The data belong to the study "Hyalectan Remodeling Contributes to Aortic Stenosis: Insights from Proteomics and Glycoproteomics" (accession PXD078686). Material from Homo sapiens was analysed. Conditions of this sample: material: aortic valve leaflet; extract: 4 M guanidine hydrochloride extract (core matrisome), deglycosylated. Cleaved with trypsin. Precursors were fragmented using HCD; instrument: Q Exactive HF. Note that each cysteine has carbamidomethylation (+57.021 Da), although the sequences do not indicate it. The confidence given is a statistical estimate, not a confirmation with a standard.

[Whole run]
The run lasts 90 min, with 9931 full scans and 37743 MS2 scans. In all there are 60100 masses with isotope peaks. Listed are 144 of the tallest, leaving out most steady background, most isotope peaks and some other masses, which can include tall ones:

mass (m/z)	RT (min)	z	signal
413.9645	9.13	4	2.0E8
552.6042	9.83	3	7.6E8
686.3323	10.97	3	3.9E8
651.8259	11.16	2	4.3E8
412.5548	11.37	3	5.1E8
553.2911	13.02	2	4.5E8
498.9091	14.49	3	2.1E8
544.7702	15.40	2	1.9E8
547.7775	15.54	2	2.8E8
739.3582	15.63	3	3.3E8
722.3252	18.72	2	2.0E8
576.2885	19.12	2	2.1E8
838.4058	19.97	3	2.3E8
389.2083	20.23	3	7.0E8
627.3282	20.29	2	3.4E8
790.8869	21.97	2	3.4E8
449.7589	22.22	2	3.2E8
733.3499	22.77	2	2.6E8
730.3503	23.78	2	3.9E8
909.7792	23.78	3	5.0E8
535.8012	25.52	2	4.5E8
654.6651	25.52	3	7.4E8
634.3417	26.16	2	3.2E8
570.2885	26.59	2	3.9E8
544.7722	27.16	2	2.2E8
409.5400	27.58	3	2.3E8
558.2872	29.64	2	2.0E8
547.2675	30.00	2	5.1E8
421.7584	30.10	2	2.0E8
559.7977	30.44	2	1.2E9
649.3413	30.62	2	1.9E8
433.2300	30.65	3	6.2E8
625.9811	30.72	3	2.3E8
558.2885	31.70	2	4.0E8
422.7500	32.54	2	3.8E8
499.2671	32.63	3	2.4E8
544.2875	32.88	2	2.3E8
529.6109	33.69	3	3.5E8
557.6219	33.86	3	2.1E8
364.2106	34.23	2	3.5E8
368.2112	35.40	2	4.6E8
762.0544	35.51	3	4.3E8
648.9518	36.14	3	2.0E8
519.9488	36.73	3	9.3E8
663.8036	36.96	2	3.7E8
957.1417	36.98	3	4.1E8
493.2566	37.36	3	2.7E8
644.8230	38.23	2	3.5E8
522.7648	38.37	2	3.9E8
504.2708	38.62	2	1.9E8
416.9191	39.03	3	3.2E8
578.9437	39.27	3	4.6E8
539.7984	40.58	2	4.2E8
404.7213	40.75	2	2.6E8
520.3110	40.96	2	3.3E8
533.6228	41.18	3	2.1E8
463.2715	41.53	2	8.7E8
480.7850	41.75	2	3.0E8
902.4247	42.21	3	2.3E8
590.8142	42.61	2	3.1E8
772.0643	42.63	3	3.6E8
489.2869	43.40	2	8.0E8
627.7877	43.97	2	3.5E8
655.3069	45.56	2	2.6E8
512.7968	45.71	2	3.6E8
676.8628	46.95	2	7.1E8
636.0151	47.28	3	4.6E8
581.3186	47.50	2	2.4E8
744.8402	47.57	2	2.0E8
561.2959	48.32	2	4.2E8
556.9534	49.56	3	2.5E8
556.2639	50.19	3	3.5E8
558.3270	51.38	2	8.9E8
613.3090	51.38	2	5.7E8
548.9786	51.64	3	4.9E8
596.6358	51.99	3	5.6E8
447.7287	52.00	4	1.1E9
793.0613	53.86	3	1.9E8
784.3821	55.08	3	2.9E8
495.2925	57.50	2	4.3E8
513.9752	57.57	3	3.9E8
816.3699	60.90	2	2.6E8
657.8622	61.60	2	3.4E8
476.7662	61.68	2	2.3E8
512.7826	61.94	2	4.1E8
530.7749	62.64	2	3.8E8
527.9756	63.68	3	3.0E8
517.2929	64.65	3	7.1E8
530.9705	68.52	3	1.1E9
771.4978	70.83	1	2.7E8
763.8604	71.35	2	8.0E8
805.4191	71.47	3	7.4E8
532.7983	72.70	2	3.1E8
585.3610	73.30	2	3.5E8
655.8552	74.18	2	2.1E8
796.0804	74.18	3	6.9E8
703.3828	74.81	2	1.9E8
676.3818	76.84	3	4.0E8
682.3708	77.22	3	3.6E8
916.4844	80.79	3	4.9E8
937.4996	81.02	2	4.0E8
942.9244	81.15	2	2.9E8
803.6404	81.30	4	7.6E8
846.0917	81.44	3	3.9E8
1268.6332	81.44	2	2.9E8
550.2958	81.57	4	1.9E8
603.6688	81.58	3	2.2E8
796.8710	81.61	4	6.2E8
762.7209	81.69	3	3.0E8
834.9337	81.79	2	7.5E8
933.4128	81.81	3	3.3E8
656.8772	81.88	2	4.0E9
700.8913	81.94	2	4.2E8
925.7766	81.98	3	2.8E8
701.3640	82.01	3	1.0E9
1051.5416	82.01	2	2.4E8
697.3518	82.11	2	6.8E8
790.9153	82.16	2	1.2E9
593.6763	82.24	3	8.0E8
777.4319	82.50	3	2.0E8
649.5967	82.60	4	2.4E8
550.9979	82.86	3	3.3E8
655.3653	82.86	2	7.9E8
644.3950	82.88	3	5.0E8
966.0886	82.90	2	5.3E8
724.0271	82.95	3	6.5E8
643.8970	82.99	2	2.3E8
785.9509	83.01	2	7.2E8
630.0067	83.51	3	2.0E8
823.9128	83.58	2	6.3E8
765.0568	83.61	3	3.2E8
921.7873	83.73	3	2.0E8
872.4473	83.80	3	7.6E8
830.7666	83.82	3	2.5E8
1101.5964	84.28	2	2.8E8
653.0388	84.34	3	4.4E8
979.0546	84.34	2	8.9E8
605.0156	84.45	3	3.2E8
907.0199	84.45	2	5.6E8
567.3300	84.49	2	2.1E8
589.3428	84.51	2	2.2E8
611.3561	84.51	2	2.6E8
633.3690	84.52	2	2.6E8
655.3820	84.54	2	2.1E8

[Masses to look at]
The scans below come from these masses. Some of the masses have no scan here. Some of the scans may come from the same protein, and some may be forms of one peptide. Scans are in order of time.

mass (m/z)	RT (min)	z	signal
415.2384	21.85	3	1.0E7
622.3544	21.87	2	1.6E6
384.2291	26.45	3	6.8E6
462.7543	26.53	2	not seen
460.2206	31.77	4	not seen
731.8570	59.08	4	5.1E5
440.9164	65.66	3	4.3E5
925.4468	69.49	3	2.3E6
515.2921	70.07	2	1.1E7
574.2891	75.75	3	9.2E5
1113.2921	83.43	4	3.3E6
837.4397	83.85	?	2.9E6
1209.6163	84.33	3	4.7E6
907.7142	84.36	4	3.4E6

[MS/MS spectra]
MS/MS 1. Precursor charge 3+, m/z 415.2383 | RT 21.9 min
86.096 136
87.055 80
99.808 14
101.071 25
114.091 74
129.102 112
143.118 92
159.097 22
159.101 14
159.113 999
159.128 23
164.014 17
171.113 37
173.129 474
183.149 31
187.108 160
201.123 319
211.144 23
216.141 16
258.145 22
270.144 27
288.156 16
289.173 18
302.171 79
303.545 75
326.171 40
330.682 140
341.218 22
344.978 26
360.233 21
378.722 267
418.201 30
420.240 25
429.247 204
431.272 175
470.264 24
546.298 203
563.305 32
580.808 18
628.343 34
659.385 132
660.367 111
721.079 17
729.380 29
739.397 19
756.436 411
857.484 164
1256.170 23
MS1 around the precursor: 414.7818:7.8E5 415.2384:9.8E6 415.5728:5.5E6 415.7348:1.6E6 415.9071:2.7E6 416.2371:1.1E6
Best hit: SVTVTPLDAGRK
Confidence in the match: 99%
Matched peaks: immonium L/I 86.10 | y1-H2O 129.10 | a2 159.11 | VT-CO internal 173.13 | PL-CO internal 183.15 | b2 187.11 | VT internal 201.12 | PL internal 211.14 | y4²⁺ 216.14 | b3-H2O 270.14 | b3 288.16 | TVT internal 302.17 | PLD internal 326.17 | y3 360.23 | y7²⁺ 378.72 | y8-H2O²⁺ 420.24 | y8²⁺ 429.25 | y4 431.27 | b5-H2O 470.26 | y5 546.30 | y6 659.39 | y7 756.44 | y8 857.48

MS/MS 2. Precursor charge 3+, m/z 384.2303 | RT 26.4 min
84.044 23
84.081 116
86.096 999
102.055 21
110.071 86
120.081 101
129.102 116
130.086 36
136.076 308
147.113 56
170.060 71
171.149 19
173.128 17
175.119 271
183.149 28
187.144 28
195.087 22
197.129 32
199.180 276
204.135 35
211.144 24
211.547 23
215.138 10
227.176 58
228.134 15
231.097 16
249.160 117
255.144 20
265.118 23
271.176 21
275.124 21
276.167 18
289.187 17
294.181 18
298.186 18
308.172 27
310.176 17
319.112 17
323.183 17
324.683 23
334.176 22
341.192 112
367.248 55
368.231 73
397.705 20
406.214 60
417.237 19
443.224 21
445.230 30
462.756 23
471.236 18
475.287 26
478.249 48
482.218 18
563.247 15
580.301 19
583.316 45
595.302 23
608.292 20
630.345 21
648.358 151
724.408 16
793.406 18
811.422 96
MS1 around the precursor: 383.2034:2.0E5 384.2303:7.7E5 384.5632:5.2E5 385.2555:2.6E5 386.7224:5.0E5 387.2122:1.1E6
Best hit: LLLYGLHHGK
Confidence in the match: 99%
Matched peaks: immonium K-NH3 84.08 | immonium L/I 86.10 | immonium H 110.07 | y1-H2O 129.10 | y1-NH3 130.09 | immonium Y 136.08 | y1 147.11 | HG internal 195.09 | a2 199.18 | y2 204.14 | b2 227.18 | HH internal 275.12 | GLH internal 308.17 | y3-H2O 323.18 | y6²⁺ 324.68 | LYG internal 334.18 | y3 341.19 | y7-NH3²⁺ 397.71 | y7²⁺ 406.21 | GLHH internal 445.23 | y8²⁺ 462.76 | YGLH internal 471.24 | y4 478.25 | y6 648.36 | y7 811.42

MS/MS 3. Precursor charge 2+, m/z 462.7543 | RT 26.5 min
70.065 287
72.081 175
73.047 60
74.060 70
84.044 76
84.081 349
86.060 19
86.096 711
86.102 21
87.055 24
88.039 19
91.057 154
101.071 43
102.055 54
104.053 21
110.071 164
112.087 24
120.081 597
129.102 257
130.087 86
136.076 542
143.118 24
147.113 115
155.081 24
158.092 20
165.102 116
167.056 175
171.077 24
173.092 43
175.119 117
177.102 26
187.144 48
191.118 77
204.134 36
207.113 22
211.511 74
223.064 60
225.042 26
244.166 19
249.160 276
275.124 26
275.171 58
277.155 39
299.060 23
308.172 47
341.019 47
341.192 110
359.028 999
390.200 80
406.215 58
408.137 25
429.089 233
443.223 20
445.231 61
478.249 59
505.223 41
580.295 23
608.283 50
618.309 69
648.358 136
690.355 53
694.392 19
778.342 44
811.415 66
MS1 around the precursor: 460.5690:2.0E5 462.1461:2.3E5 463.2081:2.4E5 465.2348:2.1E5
Compared with scan 2, the neutral mass is about 226.18 Da lighter. The peaks in common include that scan's y1, y2, y3, y4, y6, y7 and y7²⁺.
Best hit: LYGLHHGK
Confidence in the match: 85%
Matched peaks: immonium K-NH3 84.08 | immonium L/I 86.10 | immonium H 110.07 | y1-H2O 129.10 | y1-NH3 130.09 | immonium Y 136.08 | y1 147.11 | y2 204.13 | a2 249.16 | b2 277.16 | GLH internal 308.17 | y3 341.19 | y7²⁺ 406.22 | GLHH internal 445.23 | y4 478.25 | y6 648.36 | y7 811.42

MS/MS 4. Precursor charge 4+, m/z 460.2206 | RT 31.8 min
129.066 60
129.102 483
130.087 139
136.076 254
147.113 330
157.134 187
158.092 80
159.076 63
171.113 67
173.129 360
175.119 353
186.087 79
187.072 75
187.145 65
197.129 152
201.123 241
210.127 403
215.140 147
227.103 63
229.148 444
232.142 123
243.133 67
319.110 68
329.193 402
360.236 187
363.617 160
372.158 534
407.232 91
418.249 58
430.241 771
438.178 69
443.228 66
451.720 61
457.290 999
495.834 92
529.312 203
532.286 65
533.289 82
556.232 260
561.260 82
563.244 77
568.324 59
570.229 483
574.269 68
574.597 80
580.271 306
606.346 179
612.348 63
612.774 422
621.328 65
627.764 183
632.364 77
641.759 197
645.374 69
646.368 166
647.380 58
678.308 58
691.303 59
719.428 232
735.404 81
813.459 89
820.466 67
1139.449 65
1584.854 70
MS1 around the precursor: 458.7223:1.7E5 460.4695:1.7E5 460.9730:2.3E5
Best hit: VGGEESEVTVGGLEPGRK with a calcium ion in place of two protons (+37.947 Da) (unlocalised)
Confidence in the match: 40%
Matched peaks: a2 129.10 | y1-NH3 130.09 | y1 147.11 | y4²⁺ 229.15 | y3 360.24 | y8²⁺ 407.23 | y4 457.29 | y16³⁺ 561.26 | y5-H2O 568.32 | y17³⁺ 580.27 | y12-H2O²⁺ 612.35 | y8 813.46 | b12 1139.45

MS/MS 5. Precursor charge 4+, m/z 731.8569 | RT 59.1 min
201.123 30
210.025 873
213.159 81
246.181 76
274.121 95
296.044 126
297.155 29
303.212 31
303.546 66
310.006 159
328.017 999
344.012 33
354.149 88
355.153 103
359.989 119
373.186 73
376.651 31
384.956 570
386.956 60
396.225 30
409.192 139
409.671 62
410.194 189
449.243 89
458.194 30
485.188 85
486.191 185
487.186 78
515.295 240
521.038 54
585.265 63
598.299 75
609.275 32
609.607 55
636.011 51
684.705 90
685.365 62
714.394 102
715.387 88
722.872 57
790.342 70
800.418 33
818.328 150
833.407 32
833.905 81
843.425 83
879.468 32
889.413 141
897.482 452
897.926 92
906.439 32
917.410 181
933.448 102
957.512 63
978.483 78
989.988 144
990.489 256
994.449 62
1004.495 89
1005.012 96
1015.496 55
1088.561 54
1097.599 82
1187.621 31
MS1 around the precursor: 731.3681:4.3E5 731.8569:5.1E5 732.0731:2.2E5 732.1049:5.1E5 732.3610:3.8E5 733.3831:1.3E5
Best hit: DAQGQPQAVPVAGDENEVTVPGLDPDRK + a sodium ion in place of a proton (+21.982 Da) (site open)
Confidence in the match: 40%
Matched peaks: PQA internal 297.16 | y2 303.21 | PQAV internal 396.23 | y8²⁺ 449.24 | y4 515.30 | a8 790.34 | y7 800.42 | b8 818.33 | y15-H2O²⁺ 833.41 | y15-NH3²⁺ 833.91 | y8-H2O 879.47 | a9 889.41 | y8 897.48 | y17-NH3²⁺ 897.93 | y17²⁺ 906.44 | b9 917.41 | y19²⁺ 1004.50 | y10 1097.60

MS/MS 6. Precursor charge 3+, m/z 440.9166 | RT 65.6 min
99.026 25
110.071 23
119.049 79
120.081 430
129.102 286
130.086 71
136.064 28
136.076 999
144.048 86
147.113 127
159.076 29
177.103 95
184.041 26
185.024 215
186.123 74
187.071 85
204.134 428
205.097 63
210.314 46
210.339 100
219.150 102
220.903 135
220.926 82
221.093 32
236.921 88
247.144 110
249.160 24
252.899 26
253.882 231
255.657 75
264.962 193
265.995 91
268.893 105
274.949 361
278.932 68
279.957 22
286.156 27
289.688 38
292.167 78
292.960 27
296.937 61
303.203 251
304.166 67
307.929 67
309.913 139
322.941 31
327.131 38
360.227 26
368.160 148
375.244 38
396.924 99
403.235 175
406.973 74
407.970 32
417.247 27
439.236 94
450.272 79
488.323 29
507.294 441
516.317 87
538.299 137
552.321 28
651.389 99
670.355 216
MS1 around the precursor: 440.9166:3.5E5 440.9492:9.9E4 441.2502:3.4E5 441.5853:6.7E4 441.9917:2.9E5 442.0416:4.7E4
Best hit: YKFVLYGFVGK
Confidence in the match: 99%
Matched peaks: immonium F 120.08 | y1-H2O 129.10 | y1-NH3 130.09 | immonium Y 136.08 | y1 147.11 | GF-CO internal 177.10 | y2-H2O 186.12 | y2 204.13 | GF internal 205.10 | FV-CO internal 219.15 | YG internal 221.09 | FV internal 247.14 | b2 292.17 | y3 303.20 | GFV internal 304.17 | FVL internal 360.23 | YGF internal 368.16 | b3 439.24 | y4 450.27 | KFVL internal 488.32 | y5 507.29 | b4 538.30 | b5 651.39 | y6 670.36

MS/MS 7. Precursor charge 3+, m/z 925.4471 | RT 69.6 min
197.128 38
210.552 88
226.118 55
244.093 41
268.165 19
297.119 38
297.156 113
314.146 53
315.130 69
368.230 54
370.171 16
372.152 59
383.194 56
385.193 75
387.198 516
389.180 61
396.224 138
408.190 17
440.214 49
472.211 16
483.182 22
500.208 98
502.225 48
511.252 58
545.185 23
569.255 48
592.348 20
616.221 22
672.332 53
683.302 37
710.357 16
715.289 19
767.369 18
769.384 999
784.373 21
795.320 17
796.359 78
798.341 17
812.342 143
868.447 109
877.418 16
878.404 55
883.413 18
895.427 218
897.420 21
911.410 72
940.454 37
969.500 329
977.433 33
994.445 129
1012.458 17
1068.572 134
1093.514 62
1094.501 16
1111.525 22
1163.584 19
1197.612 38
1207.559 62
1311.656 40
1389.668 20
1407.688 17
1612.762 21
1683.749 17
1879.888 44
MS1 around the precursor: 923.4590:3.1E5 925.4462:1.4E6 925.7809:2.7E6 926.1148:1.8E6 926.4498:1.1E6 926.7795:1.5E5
Best hit: DAQGQPQAVPVAGDENEVTVPGLDPDR
Confidence in the match: 99%
Matched peaks: VP internal 197.13 | QP internal 226.12 | EN internal 244.09 | AVP internal 268.17 | b3-H2O 297.12 | PQA internal 297.16 | QGQ internal 314.15 | b3 315.13 | y3-NH3 370.17 | b4 372.15 | PGLD internal 383.19 | y7²⁺ 385.19 | y3 387.20 | PQAV internal 396.22 | PVAGD internal 440.21 | b5-NH3 483.18 | b5 500.21 | y4 502.23 | PVAGDE internal 569.26 | PQAVPV internal 592.35 | y6 672.33 | y7 769.38 | b8 796.36 | y8 868.45 | b9-H2O 877.42 | b9-NH3 878.40 | y17-NH3²⁺ 883.41 | b9 895.43 | y18²⁺ 940.45 | y9 969.50 | y10 1068.57 | y11 1197.61 | y12 1311.66 | y18 1879.89

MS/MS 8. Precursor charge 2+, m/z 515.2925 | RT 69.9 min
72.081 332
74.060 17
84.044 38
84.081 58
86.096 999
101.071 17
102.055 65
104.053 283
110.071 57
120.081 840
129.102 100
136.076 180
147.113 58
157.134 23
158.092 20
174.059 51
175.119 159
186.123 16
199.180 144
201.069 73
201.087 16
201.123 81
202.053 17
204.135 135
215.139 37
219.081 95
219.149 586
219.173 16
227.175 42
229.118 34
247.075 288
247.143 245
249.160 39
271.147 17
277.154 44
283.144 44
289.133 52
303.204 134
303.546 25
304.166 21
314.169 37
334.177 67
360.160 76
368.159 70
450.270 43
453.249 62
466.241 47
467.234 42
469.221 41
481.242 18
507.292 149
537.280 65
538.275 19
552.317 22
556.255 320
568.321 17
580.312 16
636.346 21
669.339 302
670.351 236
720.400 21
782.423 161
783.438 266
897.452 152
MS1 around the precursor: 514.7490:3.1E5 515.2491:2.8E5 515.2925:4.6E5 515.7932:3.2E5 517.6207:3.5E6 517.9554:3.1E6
Relative to scan 6, the neutral mass is about 291.16 Da lighter. The peaks in common include scan 6's y1, y2, y3, y4, y5 and y6. Shifted by that mass: scan 6's b4 to 247.14 (b2 here).
Best hit: FVLYGFVGK
Confidence in the match: 99%
Matched peaks: immonium V 72.08 | immonium K-NH3 84.08 | immonium L/I 86.10 | immonium F 120.08 | y1-H2O 129.10 | immonium Y 136.08 | y1 147.11 | y2-H2O 186.12 | y2 204.14 | a2 219.15 | b2 247.14 | LY-CO internal 249.16 | LY internal 277.15 | y3 303.20 | GFV internal 304.17 | LYG internal 334.18 | YGF internal 368.16 | y4 450.27 | LYGF internal 481.24 | y5 507.29 | a5 552.32 | b5 580.31 | y6 670.35 | y7 783.44
Likely co-fragmented peptide: MDILSYMR, charge 2, m/z 514.75; its peaks: y1 175.12 | b2 247.08 | b3 360.16 | y3 469.22 | y4 556.26 | y5 669.34 | y6 782.42 | y7 897.45

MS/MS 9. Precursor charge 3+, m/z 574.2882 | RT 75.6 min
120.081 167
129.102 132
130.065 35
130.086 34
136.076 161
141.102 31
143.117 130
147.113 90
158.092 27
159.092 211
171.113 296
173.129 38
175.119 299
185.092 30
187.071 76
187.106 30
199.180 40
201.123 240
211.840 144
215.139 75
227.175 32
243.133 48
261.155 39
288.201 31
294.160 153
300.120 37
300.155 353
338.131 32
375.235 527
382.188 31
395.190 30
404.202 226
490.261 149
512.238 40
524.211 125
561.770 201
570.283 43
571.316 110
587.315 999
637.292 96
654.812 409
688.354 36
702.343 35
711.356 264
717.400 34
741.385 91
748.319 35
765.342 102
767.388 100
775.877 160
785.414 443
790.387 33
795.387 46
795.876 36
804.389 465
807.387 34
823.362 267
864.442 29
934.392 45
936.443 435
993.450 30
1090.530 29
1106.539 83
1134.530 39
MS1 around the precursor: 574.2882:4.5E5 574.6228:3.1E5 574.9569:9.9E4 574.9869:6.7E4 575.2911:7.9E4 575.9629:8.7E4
Best hit: LGELWVTDPTPDSLR plus a sodium ion in place of a proton (+21.982 Da), site not determined
Confidence in the match: 90%
Matched peaks: a2 143.12 | y1-NH3 158.09 | immonium W 159.09 | b2 171.11 | VT-CO internal 173.13 | y1 175.12 | GE internal 187.07 | VT internal 201.12 | EL-CO internal 215.14 | EL internal 243.13 | y2 288.20 | y5²⁺ 294.16 | PDS internal 300.12 | b3 300.16 | VTD(na) internal 338.13 | y3 375.24 | y4 490.26 | y9²⁺ 512.24 | WVTD(na) internal 524.21 | y10²⁺ 561.77 | y5-NH3 570.28 | y5 587.32 | y11²⁺ 654.81 | y6 688.35 | y12-H2O²⁺ 702.34 | y12²⁺ 711.36 | y13²⁺ 775.88 | y7 785.41 | y14-H2O²⁺ 795.39 | y14-NH3²⁺ 795.88 | y14²⁺ 804.39 | b8 936.44 | b10 1134.53

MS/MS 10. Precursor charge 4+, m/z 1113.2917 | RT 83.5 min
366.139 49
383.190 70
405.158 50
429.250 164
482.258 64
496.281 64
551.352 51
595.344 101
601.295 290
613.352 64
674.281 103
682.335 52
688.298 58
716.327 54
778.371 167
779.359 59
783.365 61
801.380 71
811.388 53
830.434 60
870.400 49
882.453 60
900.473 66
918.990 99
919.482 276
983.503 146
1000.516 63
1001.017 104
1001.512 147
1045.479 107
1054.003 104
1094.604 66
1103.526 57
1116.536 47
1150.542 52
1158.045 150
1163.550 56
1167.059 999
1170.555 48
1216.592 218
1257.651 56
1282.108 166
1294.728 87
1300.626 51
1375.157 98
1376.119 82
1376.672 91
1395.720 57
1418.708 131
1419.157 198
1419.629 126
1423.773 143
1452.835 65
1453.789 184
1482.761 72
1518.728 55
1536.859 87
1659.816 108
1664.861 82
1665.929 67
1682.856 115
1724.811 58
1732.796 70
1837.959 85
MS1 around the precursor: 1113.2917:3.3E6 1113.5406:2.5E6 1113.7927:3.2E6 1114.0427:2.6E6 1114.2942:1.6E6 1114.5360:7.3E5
Best hit: LGELTVTDATPDSLSLSW(diox)TVPEGQFDHFLVQYRNGDGQPK
Confidence in the match: 30%
Matched peaks: VPEG internal 383.19 | y4 429.25 | b5-H2O 496.28 | b6-H2O 595.34 | y6 601.30 | b6 613.35 | PEGQFD internal 674.28 | b9-H2O 882.45 | b9 900.47 | b10-H2O 983.50 | b10 1001.51 | y30³⁺ 1150.54 | y20-NH3²⁺ 1158.05 | b13 1300.63 | b14-H2O 1395.72 | y24²⁺ 1419.16 | b15-H2O 1482.76 | b17-H2O 1682.86

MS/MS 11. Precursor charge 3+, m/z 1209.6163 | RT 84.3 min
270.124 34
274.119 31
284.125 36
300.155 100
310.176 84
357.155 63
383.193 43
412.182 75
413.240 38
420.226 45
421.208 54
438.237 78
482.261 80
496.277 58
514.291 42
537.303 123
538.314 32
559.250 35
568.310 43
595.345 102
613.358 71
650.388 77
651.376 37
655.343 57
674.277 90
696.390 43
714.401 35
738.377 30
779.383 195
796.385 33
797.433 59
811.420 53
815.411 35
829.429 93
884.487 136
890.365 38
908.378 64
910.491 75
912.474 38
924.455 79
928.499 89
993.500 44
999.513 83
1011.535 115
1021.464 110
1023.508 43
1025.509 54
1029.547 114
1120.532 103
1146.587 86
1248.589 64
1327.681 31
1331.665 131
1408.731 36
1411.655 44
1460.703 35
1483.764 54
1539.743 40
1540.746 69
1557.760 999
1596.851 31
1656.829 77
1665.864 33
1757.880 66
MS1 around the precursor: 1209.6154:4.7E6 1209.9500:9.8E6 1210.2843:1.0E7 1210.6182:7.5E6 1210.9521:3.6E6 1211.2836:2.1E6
Best hit: LGELTVTDVTPNSVGLSWTVPEGQFDSFIVQYK
Confidence in the match: 99%
Matched peaks: SW internal 274.12 | PEG internal 284.13 | b3 300.16 | y2 310.18 | VPEG internal 383.19 | PEGQ internal 412.18 | b4 413.24 | y3-H2O 420.23 | y3-NH3 421.21 | y3 438.24 | b5-H2O 496.28 | b5 514.29 | y4 537.30 | PEGQF internal 559.25 | PNSVGL internal 568.31 | b6-H2O 595.35 | b6 613.36 | y5 650.39 | PEGQFD internal 674.28 | b7-H2O 696.39 | b7 714.40 | y13²⁺ 779.38 | b8-H2O 811.42 | b8 829.43 | y7 884.49 | b9-H2O 910.49 | b9 928.50 | y8 999.51 | b10-H2O 1011.54 | b10 1029.55 | y9 1146.59 | b13 1327.68 | y11 1331.67 | b14-H2O 1408.73 | y12 1460.70 | b15 1483.76 | y13-H2O 1539.74 | y13-NH3 1540.75 | y13 1557.76 | b16 1596.85 | y14 1656.83 | b17-H2O 1665.86 | y15 1757.88

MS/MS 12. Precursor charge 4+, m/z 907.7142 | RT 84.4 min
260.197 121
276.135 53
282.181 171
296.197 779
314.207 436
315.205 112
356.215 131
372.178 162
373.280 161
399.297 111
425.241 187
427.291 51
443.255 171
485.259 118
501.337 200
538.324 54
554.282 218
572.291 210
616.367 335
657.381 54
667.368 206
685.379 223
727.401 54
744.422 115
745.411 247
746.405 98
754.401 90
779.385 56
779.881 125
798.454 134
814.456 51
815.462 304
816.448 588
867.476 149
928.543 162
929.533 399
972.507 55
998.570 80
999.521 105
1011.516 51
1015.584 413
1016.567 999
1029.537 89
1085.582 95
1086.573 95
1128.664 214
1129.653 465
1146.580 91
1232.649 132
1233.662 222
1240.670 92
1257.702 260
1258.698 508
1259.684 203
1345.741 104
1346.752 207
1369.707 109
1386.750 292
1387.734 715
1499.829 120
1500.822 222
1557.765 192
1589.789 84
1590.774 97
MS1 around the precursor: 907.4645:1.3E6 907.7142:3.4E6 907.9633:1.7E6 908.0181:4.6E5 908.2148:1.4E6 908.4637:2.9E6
Best hit: LGELTVTDVTPNSVGLSWTVPEGQFDSFIVQYK picked at isotope +1
Confidence in the match: 45%
Matched peaks: y13²⁺ 779.39 | y13²⁺+i 779.88 | y7-NH3 867.48 | y8 999.52 | b10 1029.54 | y9 1146.58 | y13 1557.77

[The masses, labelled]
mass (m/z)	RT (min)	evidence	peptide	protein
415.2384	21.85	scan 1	SVTVTPLDAGRK	TNXB
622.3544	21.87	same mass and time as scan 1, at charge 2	SVTVTPLDAGRK	TNXB
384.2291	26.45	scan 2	LLLYGLHHGK	TNXB
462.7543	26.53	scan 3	LYGLHHGK	TNXB
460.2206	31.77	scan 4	VGGEESEVTVGGLEPGRK, carrying a calcium ion in place of two protons (+37.947 Da) at an undetermined site (only a guess)	TNXB, if the peptide is right
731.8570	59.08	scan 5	DAQGQPQAVPVAGDENEVTVPGLDPDRK plus a sodium ion in place of a proton (+21.982 Da), site not determined (only a guess)	TNXB, if the peptide is right
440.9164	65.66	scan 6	YKFVLYGFVGK	TNXB
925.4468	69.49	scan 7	DAQGQPQAVPVAGDENEVTVPGLDPDR	TNXB
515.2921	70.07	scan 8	FVLYGFVGK	TNXB
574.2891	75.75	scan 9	LGELWVTDPTPDSLR plus a sodium ion in place of a proton (+21.982 Da), site not determined	TNXB
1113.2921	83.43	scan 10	LGELTVTDATPDSLSLSW(diox)TVPEGQFDHFLVQYRNGDGQPK (only a guess)	TNXB, if the peptide is right
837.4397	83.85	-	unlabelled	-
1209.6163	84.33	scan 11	LGELTVTDVTPNSVGLSWTVPEGQFDSFIVQYK	TNXB
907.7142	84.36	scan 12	LGELTVTDVTPNSVGLSWTVPEGQFDSFIVQYK picked at isotope +1 (only a guess)	TNXB, if the peptide is right

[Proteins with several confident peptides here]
- Scans 1, 2, 3, 6, 7, 8, 9 and 11: 8 peptides of Tenascin-X (TNXB, P22105). These scans cover residues 1126-1136, 1297-1323, 1477-1509, 1677-1691, 1725-1736 and 1842-1851 of its 4244 residues. Scans 4, 5, 10 and 12 may belong here too.